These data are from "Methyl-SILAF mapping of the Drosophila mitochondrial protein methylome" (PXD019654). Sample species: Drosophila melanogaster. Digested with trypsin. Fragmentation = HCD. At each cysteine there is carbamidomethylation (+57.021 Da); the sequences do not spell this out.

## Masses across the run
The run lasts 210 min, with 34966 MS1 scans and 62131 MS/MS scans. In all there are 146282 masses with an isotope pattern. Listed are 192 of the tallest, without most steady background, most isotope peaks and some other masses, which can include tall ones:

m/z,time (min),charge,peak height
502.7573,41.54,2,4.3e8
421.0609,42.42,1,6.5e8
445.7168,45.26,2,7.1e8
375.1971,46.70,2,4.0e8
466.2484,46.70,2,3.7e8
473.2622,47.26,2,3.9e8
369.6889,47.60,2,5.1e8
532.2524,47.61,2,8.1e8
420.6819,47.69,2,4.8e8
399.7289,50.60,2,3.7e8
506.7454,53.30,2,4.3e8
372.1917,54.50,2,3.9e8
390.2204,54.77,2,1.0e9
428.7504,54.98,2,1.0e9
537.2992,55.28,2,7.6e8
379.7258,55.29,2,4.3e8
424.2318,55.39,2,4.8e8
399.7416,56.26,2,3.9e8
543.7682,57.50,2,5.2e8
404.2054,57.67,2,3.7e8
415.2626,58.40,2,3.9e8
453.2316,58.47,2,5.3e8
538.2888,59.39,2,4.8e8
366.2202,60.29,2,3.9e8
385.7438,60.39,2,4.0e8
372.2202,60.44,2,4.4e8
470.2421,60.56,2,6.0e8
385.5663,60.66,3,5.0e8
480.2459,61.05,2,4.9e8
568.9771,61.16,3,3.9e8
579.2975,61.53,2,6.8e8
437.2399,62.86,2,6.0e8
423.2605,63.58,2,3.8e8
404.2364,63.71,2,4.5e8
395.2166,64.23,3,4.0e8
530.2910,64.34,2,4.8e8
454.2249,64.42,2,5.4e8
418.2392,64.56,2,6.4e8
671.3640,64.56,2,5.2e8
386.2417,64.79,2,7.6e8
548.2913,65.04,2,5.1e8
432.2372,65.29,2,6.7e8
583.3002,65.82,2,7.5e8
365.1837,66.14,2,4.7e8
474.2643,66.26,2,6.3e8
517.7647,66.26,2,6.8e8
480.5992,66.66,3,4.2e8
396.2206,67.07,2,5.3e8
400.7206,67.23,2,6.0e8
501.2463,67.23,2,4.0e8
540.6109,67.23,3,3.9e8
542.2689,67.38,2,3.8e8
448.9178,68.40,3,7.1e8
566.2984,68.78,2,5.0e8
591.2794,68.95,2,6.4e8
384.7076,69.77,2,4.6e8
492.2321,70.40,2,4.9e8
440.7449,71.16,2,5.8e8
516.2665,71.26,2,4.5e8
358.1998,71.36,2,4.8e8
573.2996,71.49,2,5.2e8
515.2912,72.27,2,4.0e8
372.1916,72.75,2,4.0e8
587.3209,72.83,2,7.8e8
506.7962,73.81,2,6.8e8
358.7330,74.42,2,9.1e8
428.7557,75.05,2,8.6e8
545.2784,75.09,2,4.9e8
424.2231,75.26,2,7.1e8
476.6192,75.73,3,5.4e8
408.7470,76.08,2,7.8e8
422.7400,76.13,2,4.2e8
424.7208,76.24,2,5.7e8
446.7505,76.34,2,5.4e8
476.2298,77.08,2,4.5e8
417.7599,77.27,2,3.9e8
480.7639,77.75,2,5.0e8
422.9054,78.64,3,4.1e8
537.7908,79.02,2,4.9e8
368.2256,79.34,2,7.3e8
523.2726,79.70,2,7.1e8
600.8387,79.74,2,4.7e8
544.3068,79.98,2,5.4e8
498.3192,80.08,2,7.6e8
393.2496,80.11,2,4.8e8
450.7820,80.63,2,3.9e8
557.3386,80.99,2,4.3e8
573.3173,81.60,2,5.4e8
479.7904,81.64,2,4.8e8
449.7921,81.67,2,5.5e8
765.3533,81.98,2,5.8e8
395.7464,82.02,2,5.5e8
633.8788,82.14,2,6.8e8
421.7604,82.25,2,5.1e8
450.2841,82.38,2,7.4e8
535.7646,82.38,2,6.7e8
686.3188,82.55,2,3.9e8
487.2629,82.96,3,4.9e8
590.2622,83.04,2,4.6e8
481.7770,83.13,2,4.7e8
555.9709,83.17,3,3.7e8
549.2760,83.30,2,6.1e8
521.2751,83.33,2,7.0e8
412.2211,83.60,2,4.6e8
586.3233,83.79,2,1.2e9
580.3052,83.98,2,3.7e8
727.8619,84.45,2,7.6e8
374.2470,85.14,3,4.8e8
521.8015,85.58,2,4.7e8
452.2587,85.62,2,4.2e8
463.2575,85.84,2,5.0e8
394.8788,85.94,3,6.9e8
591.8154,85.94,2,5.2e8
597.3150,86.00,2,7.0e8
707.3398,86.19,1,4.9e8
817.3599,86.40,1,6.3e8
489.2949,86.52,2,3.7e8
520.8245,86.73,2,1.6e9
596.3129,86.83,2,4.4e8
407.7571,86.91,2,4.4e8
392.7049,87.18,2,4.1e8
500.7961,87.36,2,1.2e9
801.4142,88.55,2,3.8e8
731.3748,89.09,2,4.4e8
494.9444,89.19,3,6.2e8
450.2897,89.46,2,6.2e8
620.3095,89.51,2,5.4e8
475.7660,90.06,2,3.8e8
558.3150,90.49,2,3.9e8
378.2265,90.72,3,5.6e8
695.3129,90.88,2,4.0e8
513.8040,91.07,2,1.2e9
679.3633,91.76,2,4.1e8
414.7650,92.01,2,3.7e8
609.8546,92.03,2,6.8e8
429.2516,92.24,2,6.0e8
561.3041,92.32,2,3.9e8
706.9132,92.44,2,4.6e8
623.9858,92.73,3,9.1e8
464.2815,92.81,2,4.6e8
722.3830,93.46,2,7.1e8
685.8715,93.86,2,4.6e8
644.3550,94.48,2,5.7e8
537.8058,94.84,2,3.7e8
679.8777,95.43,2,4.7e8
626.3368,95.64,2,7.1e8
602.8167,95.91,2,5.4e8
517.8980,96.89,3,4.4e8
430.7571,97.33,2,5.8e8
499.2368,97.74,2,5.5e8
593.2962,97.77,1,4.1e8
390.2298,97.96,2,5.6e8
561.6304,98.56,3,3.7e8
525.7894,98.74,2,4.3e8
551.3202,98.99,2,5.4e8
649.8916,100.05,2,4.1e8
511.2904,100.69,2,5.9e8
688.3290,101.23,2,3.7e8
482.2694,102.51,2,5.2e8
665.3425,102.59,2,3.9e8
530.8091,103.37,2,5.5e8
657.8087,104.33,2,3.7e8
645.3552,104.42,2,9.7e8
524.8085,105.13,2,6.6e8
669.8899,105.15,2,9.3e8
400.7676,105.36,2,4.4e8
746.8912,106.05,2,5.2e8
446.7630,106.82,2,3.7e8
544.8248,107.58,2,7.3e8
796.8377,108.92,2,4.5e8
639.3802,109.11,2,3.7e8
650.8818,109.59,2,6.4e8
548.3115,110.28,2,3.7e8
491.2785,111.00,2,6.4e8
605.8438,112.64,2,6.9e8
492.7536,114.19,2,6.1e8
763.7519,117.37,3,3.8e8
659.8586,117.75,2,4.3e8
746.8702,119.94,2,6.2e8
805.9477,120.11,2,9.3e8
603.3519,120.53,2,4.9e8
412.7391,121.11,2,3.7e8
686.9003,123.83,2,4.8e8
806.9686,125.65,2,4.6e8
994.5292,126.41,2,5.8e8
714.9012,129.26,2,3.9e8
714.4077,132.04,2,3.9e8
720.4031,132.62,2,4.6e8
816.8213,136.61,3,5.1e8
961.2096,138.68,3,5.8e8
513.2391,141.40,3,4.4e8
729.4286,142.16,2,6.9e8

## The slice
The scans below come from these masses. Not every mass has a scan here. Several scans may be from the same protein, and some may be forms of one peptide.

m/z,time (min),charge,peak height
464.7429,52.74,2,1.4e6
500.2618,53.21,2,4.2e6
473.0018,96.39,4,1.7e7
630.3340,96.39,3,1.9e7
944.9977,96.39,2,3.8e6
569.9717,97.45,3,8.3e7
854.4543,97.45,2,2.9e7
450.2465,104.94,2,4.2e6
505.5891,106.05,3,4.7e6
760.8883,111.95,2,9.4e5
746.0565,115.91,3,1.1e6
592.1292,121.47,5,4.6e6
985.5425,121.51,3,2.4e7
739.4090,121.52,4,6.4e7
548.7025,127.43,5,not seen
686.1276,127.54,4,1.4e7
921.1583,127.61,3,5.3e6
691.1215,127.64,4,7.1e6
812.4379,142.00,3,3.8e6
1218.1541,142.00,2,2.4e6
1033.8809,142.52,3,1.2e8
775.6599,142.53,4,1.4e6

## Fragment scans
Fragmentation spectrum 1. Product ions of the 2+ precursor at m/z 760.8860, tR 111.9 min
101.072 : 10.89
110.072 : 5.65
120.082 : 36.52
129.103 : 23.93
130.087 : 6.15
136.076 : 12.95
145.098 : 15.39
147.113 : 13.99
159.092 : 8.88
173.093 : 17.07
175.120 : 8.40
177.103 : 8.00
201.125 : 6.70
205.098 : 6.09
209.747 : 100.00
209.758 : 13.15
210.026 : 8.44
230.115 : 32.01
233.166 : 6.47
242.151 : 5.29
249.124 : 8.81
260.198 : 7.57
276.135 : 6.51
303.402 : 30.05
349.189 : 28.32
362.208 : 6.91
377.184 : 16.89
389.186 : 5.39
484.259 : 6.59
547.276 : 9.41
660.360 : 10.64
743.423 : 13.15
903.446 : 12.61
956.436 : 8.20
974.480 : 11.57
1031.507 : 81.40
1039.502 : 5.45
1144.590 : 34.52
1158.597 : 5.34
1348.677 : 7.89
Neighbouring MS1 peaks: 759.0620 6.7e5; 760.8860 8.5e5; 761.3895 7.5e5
ID: TAGFIGADQLGDS[Formyl]LK (confidence 0.85)
Source protein: Malate dehydrogenase, mitochondrial (Mdh2, Q9VEB1)
Peaks accounted for: {"y1": 147.113, "y2": 260.198, "y5": 547.276, "y6": 660.360, "y8": 903.446, "y11": 1144.590, "y13": 1348.677, "b2": 173.093, "b3": 230.115, "b4": 377.184, "y1-H2O": 129.103, "y1-NH3": 130.087, "a2": 145.098, "a4": 349.189, "int. GF-CO": 177.103, "int. GF": 205.098, "int. QL": 242.151, "int. AGF": 276.135, "immonium Q": 101.072, "immonium F": 120.082}

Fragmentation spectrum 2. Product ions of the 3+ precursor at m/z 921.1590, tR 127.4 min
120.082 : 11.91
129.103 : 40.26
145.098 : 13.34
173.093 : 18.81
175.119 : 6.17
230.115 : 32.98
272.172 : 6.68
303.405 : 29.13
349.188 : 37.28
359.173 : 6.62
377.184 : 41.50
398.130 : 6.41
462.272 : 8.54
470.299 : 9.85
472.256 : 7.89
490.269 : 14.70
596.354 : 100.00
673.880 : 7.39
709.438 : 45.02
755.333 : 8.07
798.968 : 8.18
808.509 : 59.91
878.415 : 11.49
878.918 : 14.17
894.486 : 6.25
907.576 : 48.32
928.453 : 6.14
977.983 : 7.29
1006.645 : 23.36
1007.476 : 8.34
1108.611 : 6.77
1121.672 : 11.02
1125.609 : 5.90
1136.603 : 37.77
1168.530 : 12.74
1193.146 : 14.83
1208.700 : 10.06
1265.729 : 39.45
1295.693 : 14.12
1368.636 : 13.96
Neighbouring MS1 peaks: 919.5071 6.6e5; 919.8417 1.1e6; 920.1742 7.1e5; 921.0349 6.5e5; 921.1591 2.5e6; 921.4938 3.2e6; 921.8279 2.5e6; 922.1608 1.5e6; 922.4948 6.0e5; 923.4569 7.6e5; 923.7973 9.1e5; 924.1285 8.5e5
Relative to scan 1, this peptide measures about 1240.70 Da heavier. The peaks in common include that scan's b2, b3 and b4.
ID: TAGFIGADQLGDSLKGSDVVVIPAGVPR + a sodium ion in place of a proton (+21.982 Da) (site open) (confidence 0.90)
Source protein: Malate dehydrogenase, mitochondrial (Mdh2, Q9VEB1)
Peaks accounted for: {"y1": 175.119, "y2": 272.172, "y6": 596.354, "y7": 709.438, "y8": 808.509, "y9": 907.576, "y10": 1006.645, "y11": 1121.672, "y12": 1208.700, "y13": 1265.729, "y18^2": 894.486, "y23^2": 1136.603, "y24^2": 1193.146, "b2": 173.093, "b3": 230.115, "b4": 377.184, "b5": 490.269, "b12": 1168.530, "b14": 1368.636, "b18^2": 878.415, "b4-H2O": 359.173, "b5-H2O": 472.256, "a2": 145.098, "a4": 349.188, "a5": 462.272, "immonium F": 120.082, "b18^2 iso1": 878.918}

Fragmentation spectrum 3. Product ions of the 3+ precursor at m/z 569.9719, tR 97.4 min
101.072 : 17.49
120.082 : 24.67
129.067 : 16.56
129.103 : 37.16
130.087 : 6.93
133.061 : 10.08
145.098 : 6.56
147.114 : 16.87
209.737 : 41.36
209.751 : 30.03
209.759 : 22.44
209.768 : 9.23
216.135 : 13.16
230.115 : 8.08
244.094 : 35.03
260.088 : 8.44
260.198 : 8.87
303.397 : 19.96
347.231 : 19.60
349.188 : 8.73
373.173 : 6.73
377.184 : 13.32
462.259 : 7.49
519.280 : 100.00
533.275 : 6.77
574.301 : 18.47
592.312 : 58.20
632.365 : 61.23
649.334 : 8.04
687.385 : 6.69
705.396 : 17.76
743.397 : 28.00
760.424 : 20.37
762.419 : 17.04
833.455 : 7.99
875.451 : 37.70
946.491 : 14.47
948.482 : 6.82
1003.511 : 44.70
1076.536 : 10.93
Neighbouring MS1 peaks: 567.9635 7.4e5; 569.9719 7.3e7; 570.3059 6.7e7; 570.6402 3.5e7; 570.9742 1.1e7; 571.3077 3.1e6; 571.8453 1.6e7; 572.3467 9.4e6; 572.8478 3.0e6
ID: SKTAGFIGADQLGDSLK (confidence 0.99)
Source protein: Malate dehydrogenase, mitochondrial (Mdh2, Q9VEB1)
Peaks accounted for: {"y1": 147.114, "y2": 260.198, "y3": 347.231, "y4": 462.259, "y5": 519.280, "y6": 632.365, "y7": 760.424, "y8": 875.451, "y9": 946.491, "y10": 1003.511, "b2": 216.135, "b6": 592.312, "b7": 705.396, "b8": 762.419, "b9": 833.455, "b10": 948.482, "b11": 1076.536, "y1-H2O": 129.103, "y1-NH3": 130.087, "y7-NH3": 743.397, "b6-H2O": 574.301, "b7-H2O": 687.385, "int. AG": 129.067, "int. TAG": 230.115, "int. DQ": 244.094, "int. GDS": 260.088, "int. LGDS": 373.173, "int. TAGF": 377.184, "immonium Q": 101.072, "immonium F": 120.082}

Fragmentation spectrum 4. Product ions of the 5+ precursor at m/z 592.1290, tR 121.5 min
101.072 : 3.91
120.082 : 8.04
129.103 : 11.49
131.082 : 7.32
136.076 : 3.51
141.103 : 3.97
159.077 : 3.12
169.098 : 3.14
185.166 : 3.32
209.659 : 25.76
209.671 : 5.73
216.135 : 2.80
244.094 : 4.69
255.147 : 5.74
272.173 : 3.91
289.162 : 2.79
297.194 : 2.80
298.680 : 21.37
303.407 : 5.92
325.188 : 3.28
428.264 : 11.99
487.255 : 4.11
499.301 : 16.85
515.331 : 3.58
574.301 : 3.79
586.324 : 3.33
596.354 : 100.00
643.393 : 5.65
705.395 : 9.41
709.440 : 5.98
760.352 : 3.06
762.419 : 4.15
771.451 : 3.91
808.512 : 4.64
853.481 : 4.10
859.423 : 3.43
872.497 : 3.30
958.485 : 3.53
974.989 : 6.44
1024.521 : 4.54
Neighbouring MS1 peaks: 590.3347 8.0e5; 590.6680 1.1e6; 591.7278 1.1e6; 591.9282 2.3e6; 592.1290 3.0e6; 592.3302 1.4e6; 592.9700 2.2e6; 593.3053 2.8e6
ID: SKTAGFIGADQLGDSLKGSDVVVIPAGVPR as its M+2 isotope (confidence 0.90)
Source protein: Malate dehydrogenase, mitochondrial (Mdh2, Q9VEB1)
Peaks accounted for: {"y2": 272.173, "y4": 428.264, "y5": 499.301, "y6": 596.354, "y6^2": 298.680, "y7": 709.440, "y8": 808.512, "b2": 216.135, "b7": 705.395, "b8": 762.419, "b20^2": 974.989, "b21^2": 1024.521, "y2-NH3": 255.147, "b6-H2O": 574.301, "int. PA-CO": 141.103, "int. PA": 169.098, "int. DQ": 244.094, "int. PAGV": 325.188, "immonium Q": 101.072, "immonium F": 120.082}

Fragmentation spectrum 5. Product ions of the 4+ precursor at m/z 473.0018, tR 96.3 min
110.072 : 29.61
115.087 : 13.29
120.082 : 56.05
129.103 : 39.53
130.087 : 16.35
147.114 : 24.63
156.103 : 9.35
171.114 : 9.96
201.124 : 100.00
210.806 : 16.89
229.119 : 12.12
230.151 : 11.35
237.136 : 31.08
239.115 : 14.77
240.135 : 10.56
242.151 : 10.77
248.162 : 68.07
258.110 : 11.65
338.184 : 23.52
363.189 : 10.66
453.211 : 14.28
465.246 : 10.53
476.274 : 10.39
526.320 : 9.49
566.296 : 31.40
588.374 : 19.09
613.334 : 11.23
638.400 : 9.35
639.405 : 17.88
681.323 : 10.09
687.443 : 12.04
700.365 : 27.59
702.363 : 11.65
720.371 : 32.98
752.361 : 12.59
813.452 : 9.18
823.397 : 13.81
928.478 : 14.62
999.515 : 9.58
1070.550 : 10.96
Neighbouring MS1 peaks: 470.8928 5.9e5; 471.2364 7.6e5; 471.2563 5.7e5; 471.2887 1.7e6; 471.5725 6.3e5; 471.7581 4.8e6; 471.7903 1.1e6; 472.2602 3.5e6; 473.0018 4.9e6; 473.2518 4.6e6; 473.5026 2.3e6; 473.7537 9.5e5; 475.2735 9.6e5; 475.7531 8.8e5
ID: DIVHTPGVAADLSHIDTK (confidence 0.99)
Source protein: Malate dehydrogenase, mitochondrial (Mdh2, Q9VEB1)
Peaks accounted for: {"y1": 147.114, "y2": 248.162, "y3": 363.189, "y4": 476.274, "y5": 613.334, "y6": 700.365, "y7": 813.452, "y8": 928.478, "y9": 999.515, "y10": 1070.550, "b2": 229.119, "b4": 465.246, "b5": 566.296, "b7": 720.371, "y1-H2O": 129.103, "y1-NH3": 130.087, "y2-H2O": 230.151, "b7-H2O": 702.363, "a2": 201.124, "int. VA": 171.114, "int. VH": 237.136, "int. HT": 239.115, "int. VAA": 242.151, "int. AAD": 258.110, "int. VHT": 338.184, "int. DLSH": 453.211, "immonium H": 110.072}

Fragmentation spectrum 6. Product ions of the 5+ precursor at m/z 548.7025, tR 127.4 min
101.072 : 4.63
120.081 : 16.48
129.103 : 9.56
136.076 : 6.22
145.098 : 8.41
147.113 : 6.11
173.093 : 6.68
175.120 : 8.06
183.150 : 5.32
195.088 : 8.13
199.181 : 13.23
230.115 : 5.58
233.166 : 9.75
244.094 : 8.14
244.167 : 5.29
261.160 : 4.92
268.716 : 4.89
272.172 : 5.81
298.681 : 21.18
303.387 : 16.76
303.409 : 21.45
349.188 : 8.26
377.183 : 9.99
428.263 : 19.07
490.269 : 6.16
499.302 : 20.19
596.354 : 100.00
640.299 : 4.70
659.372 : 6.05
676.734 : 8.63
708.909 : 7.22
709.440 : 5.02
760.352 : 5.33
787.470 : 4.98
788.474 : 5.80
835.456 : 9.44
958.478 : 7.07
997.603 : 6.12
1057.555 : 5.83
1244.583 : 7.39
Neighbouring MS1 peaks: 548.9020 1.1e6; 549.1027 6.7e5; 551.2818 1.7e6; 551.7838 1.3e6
Compared with scan 2, this peptide measures about 21.98 Da lighter. Recurring here: that scan's b2, b3, b4, b5, y1, y2, y6 and y7.
ID: TAGFIGADQLGDSLKGSDVVVIPAGVPR (confidence 0.90)
Source protein: Malate dehydrogenase, mitochondrial (Mdh2, Q9VEB1)
Peaks accounted for: {"y1": 175.120, "y2": 272.172, "y4": 428.263, "y5": 499.302, "y6": 596.354, "y6^2": 298.681, "y7": 709.440, "b2": 173.093, "b3": 230.115, "b4": 377.183, "b5": 490.269, "y16-H2O^2": 788.474, "a2": 145.098, "a4": 349.188, "int. FI-CO": 233.166, "int. DQ": 244.094, "int. FI": 261.160, "immonium Q": 101.072, "immonium F": 120.081}

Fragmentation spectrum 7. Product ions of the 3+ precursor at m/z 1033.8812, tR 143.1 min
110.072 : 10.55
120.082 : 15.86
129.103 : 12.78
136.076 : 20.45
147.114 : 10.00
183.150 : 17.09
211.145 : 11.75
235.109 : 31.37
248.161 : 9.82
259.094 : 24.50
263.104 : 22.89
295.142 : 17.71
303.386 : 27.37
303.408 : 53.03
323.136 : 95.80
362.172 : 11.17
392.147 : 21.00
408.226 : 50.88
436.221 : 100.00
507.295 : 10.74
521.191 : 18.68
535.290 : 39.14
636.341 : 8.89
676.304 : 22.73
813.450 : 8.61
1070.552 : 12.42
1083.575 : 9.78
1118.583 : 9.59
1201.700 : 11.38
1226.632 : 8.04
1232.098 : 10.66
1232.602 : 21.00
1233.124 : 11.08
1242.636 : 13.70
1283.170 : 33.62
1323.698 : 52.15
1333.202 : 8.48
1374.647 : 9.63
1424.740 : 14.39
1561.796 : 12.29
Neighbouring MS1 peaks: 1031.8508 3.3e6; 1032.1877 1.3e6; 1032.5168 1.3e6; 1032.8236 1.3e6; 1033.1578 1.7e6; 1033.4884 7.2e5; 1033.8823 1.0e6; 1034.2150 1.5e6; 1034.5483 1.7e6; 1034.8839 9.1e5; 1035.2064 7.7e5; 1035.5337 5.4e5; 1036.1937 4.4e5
Against scan 5, the neutral mass is about 1210.64 Da heavier. Shared peaks include that scan's y1, y2, y7 and y10.
ID: [Gln->pyro-Glu]-QNPLVTDLALYDIVHTPGVAADLSHIDTK (confidence 0.90)
Source protein: Malate dehydrogenase, mitochondrial (Mdh2, Q9VEB1)
Peaks accounted for: {"y1": 147.114, "y2": 248.161, "y7": 813.450, "y10": 1070.552, "y12": 1226.632, "y13": 1323.698, "y14": 1424.740, "y15": 1561.796, "y21^2": 1118.583, "y24^2": 1283.170, "b3": 323.136, "b4": 436.221, "b5": 535.290, "b6": 636.341, "y1-H2O": 129.103, "a3": 295.142, "a4": 408.226, "a5": 507.295, "int. PL-CO": 183.150, "int. PL": 211.145, "immonium H": 110.072, "immonium Y": 136.076}

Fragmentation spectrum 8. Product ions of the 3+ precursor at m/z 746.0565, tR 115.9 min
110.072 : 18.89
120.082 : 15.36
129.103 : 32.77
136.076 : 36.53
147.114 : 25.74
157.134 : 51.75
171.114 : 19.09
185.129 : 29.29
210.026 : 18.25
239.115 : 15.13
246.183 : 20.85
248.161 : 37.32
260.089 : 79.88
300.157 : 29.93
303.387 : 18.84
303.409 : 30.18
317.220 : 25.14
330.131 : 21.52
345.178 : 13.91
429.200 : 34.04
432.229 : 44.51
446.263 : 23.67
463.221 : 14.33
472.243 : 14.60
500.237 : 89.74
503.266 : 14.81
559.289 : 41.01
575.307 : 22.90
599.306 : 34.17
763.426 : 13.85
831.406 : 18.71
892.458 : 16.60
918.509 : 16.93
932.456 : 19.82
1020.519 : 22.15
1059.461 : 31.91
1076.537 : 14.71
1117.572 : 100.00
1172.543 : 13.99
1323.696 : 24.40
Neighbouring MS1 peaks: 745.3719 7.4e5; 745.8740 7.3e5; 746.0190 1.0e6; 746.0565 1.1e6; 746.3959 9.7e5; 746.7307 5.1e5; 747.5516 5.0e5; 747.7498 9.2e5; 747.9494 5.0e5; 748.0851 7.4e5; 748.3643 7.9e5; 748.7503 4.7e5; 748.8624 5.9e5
Compared with scan 7, the neutral mass is about 863.47 Da lighter. The peaks in common include that scan's y1, y2 and y13.
ID: ALYDIVHTPGVAADLSHIDTK (confidence 0.75)
Source protein: Malate dehydrogenase, mitochondrial (Mdh2, Q9VEB1), if the peptide is right
Peaks accounted for: {"y1": 147.114, "y2": 248.161, "y13": 1323.696, "b2": 185.129, "b4": 463.221, "y1-H2O": 129.103, "y3-H2O": 345.178, "a2": 157.134, "int. ADL": 300.157, "immonium H": 110.072, "immonium Y": 136.076}

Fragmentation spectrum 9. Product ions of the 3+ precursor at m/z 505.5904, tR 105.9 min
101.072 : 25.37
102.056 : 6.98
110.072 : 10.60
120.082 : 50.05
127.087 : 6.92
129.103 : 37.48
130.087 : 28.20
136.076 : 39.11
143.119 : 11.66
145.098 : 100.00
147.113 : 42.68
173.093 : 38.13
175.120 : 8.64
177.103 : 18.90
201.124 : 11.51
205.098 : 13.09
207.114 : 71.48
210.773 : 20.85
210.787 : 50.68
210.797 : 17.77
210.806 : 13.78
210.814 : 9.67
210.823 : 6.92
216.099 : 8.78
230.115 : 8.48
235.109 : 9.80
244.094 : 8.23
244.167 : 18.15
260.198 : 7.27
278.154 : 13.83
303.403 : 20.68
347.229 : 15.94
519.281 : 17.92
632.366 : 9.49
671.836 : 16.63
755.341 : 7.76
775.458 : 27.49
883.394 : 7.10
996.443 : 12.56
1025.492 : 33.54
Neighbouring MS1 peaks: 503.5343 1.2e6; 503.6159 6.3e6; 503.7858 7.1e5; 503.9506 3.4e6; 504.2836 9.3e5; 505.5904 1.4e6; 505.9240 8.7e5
Against scan 1, the neutral mass is about 6.01 Da lighter. Shared peaks include that scan's b2, b3, y1 and y2.
ID: TAGFIGADQLGDSLK + a sodium ion in place of a proton (+21.982 Da) (site open) (confidence 0.90)
Source protein: Malate dehydrogenase, mitochondrial (Mdh2, Q9VEB1)
Peaks accounted for: {"y1": 147.113, "y2": 260.198, "y3": 347.229, "y5": 519.281, "y6": 632.366, "y10": 1025.492, "y13^2": 671.836, "b2": 173.093, "b3": 230.115, "b8": 755.341, "b9": 883.394, "y1-H2O": 129.103, "y1-NH3": 130.087, "a2": 145.098, "int. GF-CO": 177.103, "int. SL": 201.124, "int. GF": 205.098, "immonium Q": 101.072, "immonium F": 120.082}

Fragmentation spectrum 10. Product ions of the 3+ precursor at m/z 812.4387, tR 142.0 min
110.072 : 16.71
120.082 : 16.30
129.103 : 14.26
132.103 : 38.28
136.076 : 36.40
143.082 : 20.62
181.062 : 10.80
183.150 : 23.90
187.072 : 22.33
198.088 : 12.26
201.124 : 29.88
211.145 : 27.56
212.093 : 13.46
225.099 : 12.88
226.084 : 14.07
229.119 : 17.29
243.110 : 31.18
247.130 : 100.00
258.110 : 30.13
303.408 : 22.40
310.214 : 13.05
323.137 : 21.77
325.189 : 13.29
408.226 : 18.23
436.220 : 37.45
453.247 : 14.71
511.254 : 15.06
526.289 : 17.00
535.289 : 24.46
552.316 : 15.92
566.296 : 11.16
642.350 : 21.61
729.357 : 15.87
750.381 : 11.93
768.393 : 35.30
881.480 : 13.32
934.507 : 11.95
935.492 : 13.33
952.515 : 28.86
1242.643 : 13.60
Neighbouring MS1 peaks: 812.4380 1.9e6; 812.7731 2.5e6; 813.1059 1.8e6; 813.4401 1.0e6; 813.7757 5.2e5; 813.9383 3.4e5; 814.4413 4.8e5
ID: QNPLVTDLALYDIVHTPGVAADL (confidence 0.90)
Source protein: Malate dehydrogenase, mitochondrial (Mdh2, Q9VEB1)
Peaks accounted for: {"y1": 132.103, "y2": 247.130, "y7": 642.350, "b2": 243.110, "b4": 453.247, "b5": 552.316, "b7": 768.393, "b8": 881.480, "b9": 952.515, "y2-H2O": 229.119, "b2-H2O": 225.099, "b2-NH3": 226.084, "b3-NH3": 323.137, "b4-NH3": 436.220, "b5-NH3": 535.289, "b7-H2O": 750.381, "b9-H2O": 934.507, "b9-NH3": 935.492, "int. AA": 143.082, "int. PL-CO": 183.150, "int. AD": 187.072, "int. VT": 201.124, "int. PL": 211.145, "int. AAD": 258.110, "int. PLV": 310.214, "int. NPL": 325.189, "int. PGVAAD": 511.254, "int. PLVTD": 526.289, "immonium H": 110.072, "immonium Y": 136.076}

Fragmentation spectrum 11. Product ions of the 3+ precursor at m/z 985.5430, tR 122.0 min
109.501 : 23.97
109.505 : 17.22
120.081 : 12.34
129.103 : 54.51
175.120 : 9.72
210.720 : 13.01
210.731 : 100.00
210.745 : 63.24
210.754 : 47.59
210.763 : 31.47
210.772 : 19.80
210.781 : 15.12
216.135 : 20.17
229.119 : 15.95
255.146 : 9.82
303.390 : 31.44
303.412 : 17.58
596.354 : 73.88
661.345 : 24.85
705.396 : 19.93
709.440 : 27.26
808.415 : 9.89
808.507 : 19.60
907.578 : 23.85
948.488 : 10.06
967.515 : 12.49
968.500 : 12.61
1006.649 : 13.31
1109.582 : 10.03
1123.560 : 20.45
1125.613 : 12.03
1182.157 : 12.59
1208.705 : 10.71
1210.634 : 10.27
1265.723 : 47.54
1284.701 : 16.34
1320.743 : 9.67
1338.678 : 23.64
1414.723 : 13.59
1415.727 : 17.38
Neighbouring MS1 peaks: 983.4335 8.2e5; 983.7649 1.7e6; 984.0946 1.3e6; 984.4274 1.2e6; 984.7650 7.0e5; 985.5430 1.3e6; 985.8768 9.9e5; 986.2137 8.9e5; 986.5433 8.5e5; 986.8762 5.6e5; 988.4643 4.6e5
Relative to scan 6, this peptide measures about 215.13 Da heavier. The peaks in common include that scan's y1, y6 and y7. Shifted by that mass: that scan's b5 to 705.396 (b7 here).
ID: SKTAGFIGADQLGDSLKGSDVVVIPAGVPR (confidence 0.90)
Source protein: Malate dehydrogenase, mitochondrial (Mdh2, Q9VEB1)
Peaks accounted for: {"y1": 175.120, "y6": 596.354, "y7": 709.440, "y8": 808.507, "y9": 907.578, "y10": 1006.649, "y12": 1208.705, "y13": 1265.723, "y23^2": 1125.613, "y24^2": 1182.157, "b2": 216.135, "b7": 705.396, "b10": 948.488, "y2-NH3": 255.146, "immonium F": 120.081}

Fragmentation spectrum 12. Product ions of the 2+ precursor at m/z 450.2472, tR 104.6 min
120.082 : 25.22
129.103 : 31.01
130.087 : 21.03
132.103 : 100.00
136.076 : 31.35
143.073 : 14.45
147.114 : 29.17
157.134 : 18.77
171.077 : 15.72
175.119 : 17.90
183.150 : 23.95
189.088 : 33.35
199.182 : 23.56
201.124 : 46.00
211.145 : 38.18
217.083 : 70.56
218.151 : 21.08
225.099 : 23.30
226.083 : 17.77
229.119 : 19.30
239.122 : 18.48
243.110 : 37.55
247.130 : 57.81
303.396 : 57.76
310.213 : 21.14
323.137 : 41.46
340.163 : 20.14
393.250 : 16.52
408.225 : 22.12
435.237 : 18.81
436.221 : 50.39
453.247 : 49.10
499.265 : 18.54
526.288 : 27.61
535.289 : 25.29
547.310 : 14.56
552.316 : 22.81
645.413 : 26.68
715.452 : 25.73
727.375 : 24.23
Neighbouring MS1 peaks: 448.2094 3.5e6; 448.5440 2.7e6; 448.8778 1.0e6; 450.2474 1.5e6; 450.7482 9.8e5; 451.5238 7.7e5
Against scan 10, this peptide measures about 1535.81 Da lighter. Shared peaks include that scan's b2, b4, b5, y1 and y2.
ID: QNPLVTDL (confidence 0.99)
Source protein: Malate dehydrogenase, mitochondrial (Mdh2, Q9VEB1)
Peaks accounted for: {"y1": 132.103, "y2": 247.130, "b2": 243.110, "b3": 340.163, "b4": 453.247, "b5": 552.316, "y2-H2O": 229.119, "b2-H2O": 225.099, "b2-NH3": 226.083, "b3-NH3": 323.137, "b4-H2O": 435.237, "b4-NH3": 436.221, "b5-NH3": 535.289, "int. PLV": 310.213, "int. PLVTD": 526.288}

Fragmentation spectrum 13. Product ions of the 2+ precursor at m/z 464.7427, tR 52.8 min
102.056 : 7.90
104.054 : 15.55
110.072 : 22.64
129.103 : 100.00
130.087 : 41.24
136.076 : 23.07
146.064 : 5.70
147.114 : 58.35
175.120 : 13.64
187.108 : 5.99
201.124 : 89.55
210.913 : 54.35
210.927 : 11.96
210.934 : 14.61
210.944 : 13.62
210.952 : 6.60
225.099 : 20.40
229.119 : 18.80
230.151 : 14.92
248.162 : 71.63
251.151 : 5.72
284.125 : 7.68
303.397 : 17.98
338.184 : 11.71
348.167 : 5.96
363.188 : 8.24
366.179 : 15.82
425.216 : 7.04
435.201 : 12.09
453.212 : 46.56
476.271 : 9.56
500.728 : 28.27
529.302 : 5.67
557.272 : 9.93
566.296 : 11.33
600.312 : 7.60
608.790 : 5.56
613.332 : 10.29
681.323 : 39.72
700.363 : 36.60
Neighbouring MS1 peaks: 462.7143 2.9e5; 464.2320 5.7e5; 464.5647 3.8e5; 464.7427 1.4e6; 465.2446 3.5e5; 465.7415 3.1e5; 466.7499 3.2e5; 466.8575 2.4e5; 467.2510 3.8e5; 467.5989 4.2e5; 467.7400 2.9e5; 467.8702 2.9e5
Against scan 5, the neutral mass is about 960.51 Da lighter. Shared peaks include that scan's b2, y1, y2, y3, y4, y5 and y6.
ID: DLSHIDTK (confidence 0.99)
Source protein: Malate dehydrogenase, mitochondrial (Mdh2, Q9VEB1)
Peaks accounted for: {"y1": 147.114, "y2": 248.162, "y3": 363.188, "y4": 476.271, "y5": 613.332, "y6": 700.363, "b2": 229.119, "b4": 453.212, "b5": 566.296, "b6": 681.323, "y1-H2O": 129.103, "y1-NH3": 130.087, "y2-H2O": 230.151, "b4-H2O": 435.201, "a2": 201.124, "a4": 425.216, "int. SH": 225.099, "int. HI": 251.151, "int. LSH": 338.184, "int. HID": 366.179, "immonium H": 110.072}

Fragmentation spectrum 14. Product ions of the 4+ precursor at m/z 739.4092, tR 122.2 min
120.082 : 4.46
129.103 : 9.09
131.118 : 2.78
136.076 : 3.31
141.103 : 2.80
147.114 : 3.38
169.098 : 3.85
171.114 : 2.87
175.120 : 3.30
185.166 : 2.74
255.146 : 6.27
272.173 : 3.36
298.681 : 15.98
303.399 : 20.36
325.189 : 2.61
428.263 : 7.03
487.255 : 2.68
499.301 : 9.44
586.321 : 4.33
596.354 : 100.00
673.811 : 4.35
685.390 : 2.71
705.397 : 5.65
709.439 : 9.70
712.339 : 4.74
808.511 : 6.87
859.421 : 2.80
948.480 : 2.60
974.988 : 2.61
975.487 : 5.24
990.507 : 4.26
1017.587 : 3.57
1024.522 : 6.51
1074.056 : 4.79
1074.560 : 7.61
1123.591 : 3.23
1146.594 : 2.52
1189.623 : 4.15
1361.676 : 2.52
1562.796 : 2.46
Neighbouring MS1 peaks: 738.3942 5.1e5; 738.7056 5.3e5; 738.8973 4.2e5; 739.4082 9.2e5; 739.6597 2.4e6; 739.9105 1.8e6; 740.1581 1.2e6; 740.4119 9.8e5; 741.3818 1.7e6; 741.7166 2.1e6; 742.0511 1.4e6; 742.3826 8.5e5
The same neutral mass as scan 11, at another charge and at about the same time. The peaks in common include that scan's b7, b10, y1, y6, y7 and y8.
ID: SKTAGFIGADQLGDSLKGSDVVVIPAGVPR (confidence 0.90)
Source protein: Malate dehydrogenase, mitochondrial (Mdh2, Q9VEB1)
Peaks accounted for: {"y1": 175.120, "y2": 272.173, "y4": 428.263, "y5": 499.301, "y6": 596.354, "y6^2": 298.681, "y7": 709.439, "y8": 808.511, "b7": 705.397, "b10": 948.480, "b12": 1189.623, "b14": 1361.676, "b20^2": 974.988, "b21^2": 1024.522, "b22^2": 1074.056, "b23^2": 1123.591, "y2-NH3": 255.146, "int. PA-CO": 141.103, "int. PA": 169.098, "int. IG": 171.114, "int. PAGV": 325.189, "immonium F": 120.082, "b20^2 iso1": 975.487, "b22^2 iso1": 1074.560}

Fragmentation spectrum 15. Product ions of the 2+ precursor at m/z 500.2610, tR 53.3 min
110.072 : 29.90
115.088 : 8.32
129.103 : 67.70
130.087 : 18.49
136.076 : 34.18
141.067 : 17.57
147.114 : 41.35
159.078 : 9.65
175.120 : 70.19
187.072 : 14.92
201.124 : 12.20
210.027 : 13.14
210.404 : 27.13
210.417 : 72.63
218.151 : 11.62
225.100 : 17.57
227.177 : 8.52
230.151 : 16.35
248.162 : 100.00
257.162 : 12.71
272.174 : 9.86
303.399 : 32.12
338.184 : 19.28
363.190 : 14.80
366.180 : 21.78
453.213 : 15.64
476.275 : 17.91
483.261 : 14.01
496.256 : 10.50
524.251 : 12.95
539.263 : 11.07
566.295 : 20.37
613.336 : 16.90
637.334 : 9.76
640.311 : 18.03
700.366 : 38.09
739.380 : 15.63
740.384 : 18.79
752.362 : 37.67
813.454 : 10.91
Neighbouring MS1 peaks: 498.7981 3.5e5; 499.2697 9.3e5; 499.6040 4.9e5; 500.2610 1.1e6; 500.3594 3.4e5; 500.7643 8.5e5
Against scan 13, the neutral mass is about 71.04 Da heavier. Recurring here: that scan's y1, y2, y3, y4, y5 and y6. Shifted by that mass: scan 13's b4 to 524.251 (b5 here), b5 to 637.334 (b6 here), b6 to 752.362 (b7 here).
ID: ADLSHIDTK (confidence 0.99)
Source protein: Malate dehydrogenase, mitochondrial (Mdh2, Q9VEB1)
Peaks accounted for: {"y1": 147.114, "y2": 248.162, "y3": 363.190, "y4": 476.275, "y5": 613.336, "y6": 700.366, "y7": 813.454, "b2": 187.072, "b5": 524.251, "b6": 637.334, "b7": 752.362, "y1-H2O": 129.103, "y1-NH3": 130.087, "y2-H2O": 230.151, "a2": 159.078, "a5": 496.256, "int. LS": 201.124, "int. SH": 225.100, "int. LSH": 338.184, "int. HID": 366.180, "int. DLSH": 453.213, "immonium H": 110.072}

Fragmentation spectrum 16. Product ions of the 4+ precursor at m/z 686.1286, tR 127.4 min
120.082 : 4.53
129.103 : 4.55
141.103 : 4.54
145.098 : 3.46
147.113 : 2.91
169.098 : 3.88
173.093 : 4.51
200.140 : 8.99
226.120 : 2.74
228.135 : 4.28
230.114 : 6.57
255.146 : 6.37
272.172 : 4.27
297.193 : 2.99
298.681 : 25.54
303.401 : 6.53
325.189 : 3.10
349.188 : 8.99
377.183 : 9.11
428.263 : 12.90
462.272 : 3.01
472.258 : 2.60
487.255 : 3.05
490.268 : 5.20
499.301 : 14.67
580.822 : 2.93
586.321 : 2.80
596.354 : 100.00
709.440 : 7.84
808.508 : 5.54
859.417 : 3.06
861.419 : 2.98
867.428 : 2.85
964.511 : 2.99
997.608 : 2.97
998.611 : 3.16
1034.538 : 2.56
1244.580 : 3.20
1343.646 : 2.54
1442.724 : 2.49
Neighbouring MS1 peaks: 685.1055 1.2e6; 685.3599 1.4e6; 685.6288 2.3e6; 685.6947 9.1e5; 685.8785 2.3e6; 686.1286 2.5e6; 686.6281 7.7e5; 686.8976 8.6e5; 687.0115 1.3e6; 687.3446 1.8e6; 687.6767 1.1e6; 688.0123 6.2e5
ID: TAGFIGADQLGDSLKGSDVVVIPAGVPR as its M+2 isotope (confidence 0.90)
Source protein: Malate dehydrogenase, mitochondrial (Mdh2, Q9VEB1)
Peaks accounted for: {"y2": 272.172, "y4": 428.263, "y5": 499.301, "y6": 596.354, "y6^2": 298.681, "y7": 709.440, "y8": 808.508, "b2": 173.093, "b3": 230.114, "b4": 377.183, "b5": 490.268, "b9": 861.419, "b18^2": 867.428, "y2-NH3": 255.146, "b5-H2O": 472.258, "a2": 145.098, "a4": 349.188, "a5": 462.272, "int. PA-CO": 141.103, "int. PA": 169.098, "int. PAG": 226.120, "int. AGV": 228.135, "int. PAGV": 325.189, "immonium F": 120.082}

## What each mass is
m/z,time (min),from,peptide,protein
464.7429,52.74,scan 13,DLSHIDTK,Mdh2
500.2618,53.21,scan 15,ADLSHIDTK,Mdh2
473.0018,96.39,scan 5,DIVHTPGVAADLSHIDTK,Mdh2
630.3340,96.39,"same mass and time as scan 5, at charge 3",DIVHTPGVAADLSHIDTK,Mdh2
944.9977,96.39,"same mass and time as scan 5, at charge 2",DIVHTPGVAADLSHIDTK,Mdh2
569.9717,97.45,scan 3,SKTAGFIGADQLGDSLK,Mdh2
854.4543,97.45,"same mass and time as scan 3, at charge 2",SKTAGFIGADQLGDSLK,Mdh2
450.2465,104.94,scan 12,QNPLVTDL,Mdh2
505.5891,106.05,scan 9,TAGFIGADQLGDSLK with a sodium ion in place of a proton (+21.982 Da) (unlocalised),Mdh2
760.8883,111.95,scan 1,TAGFIGADQLGDS[Formyl]LK,Mdh2
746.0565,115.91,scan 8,ALYDIVHTPGVAADLSHIDTK (uncertain),"Mdh2, if the peptide is right"
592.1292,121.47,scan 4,SKTAGFIGADQLGDSLKGSDVVVIPAGVPR as its M+2 isotope,Mdh2
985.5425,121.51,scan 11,SKTAGFIGADQLGDSLKGSDVVVIPAGVPR,Mdh2
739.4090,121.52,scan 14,SKTAGFIGADQLGDSLKGSDVVVIPAGVPR,Mdh2
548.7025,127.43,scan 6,TAGFIGADQLGDSLKGSDVVVIPAGVPR,Mdh2
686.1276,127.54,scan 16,TAGFIGADQLGDSLKGSDVVVIPAGVPR as its M+2 isotope,Mdh2
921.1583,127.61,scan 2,TAGFIGADQLGDSLKGSDVVVIPAGVPR with a sodium ion in place of a proton (+21.982 Da) (unlocalised),Mdh2
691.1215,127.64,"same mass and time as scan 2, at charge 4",TAGFIGADQLGDSLKGSDVVVIPAGVPR + a sodium ion in place of a proton (+21.982 Da) (site open),Mdh2
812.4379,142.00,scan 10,QNPLVTDLALYDIVHTPGVAADL,Mdh2
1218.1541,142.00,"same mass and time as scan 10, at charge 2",QNPLVTDLALYDIVHTPGVAADL,Mdh2
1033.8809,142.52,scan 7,[Gln->pyro-Glu]-QNPLVTDLALYDIVHTPGVAADLSHIDTK,Mdh2
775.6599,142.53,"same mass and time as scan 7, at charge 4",[Gln->pyro-Glu]-QNPLVTDLALYDIVHTPGVAADLSHIDTK,Mdh2

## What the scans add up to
- Scans 1, 2, 3, 4, 5, 6, 7, 9, 10, 11, 12, 13, 14, 15 and 16: 10 peptides of Malate dehydrogenase, mitochondrial (Mdh2, Q9VEB1). These scans cover residues 46-104 of its 336 residues. Scan 8 may belong here too.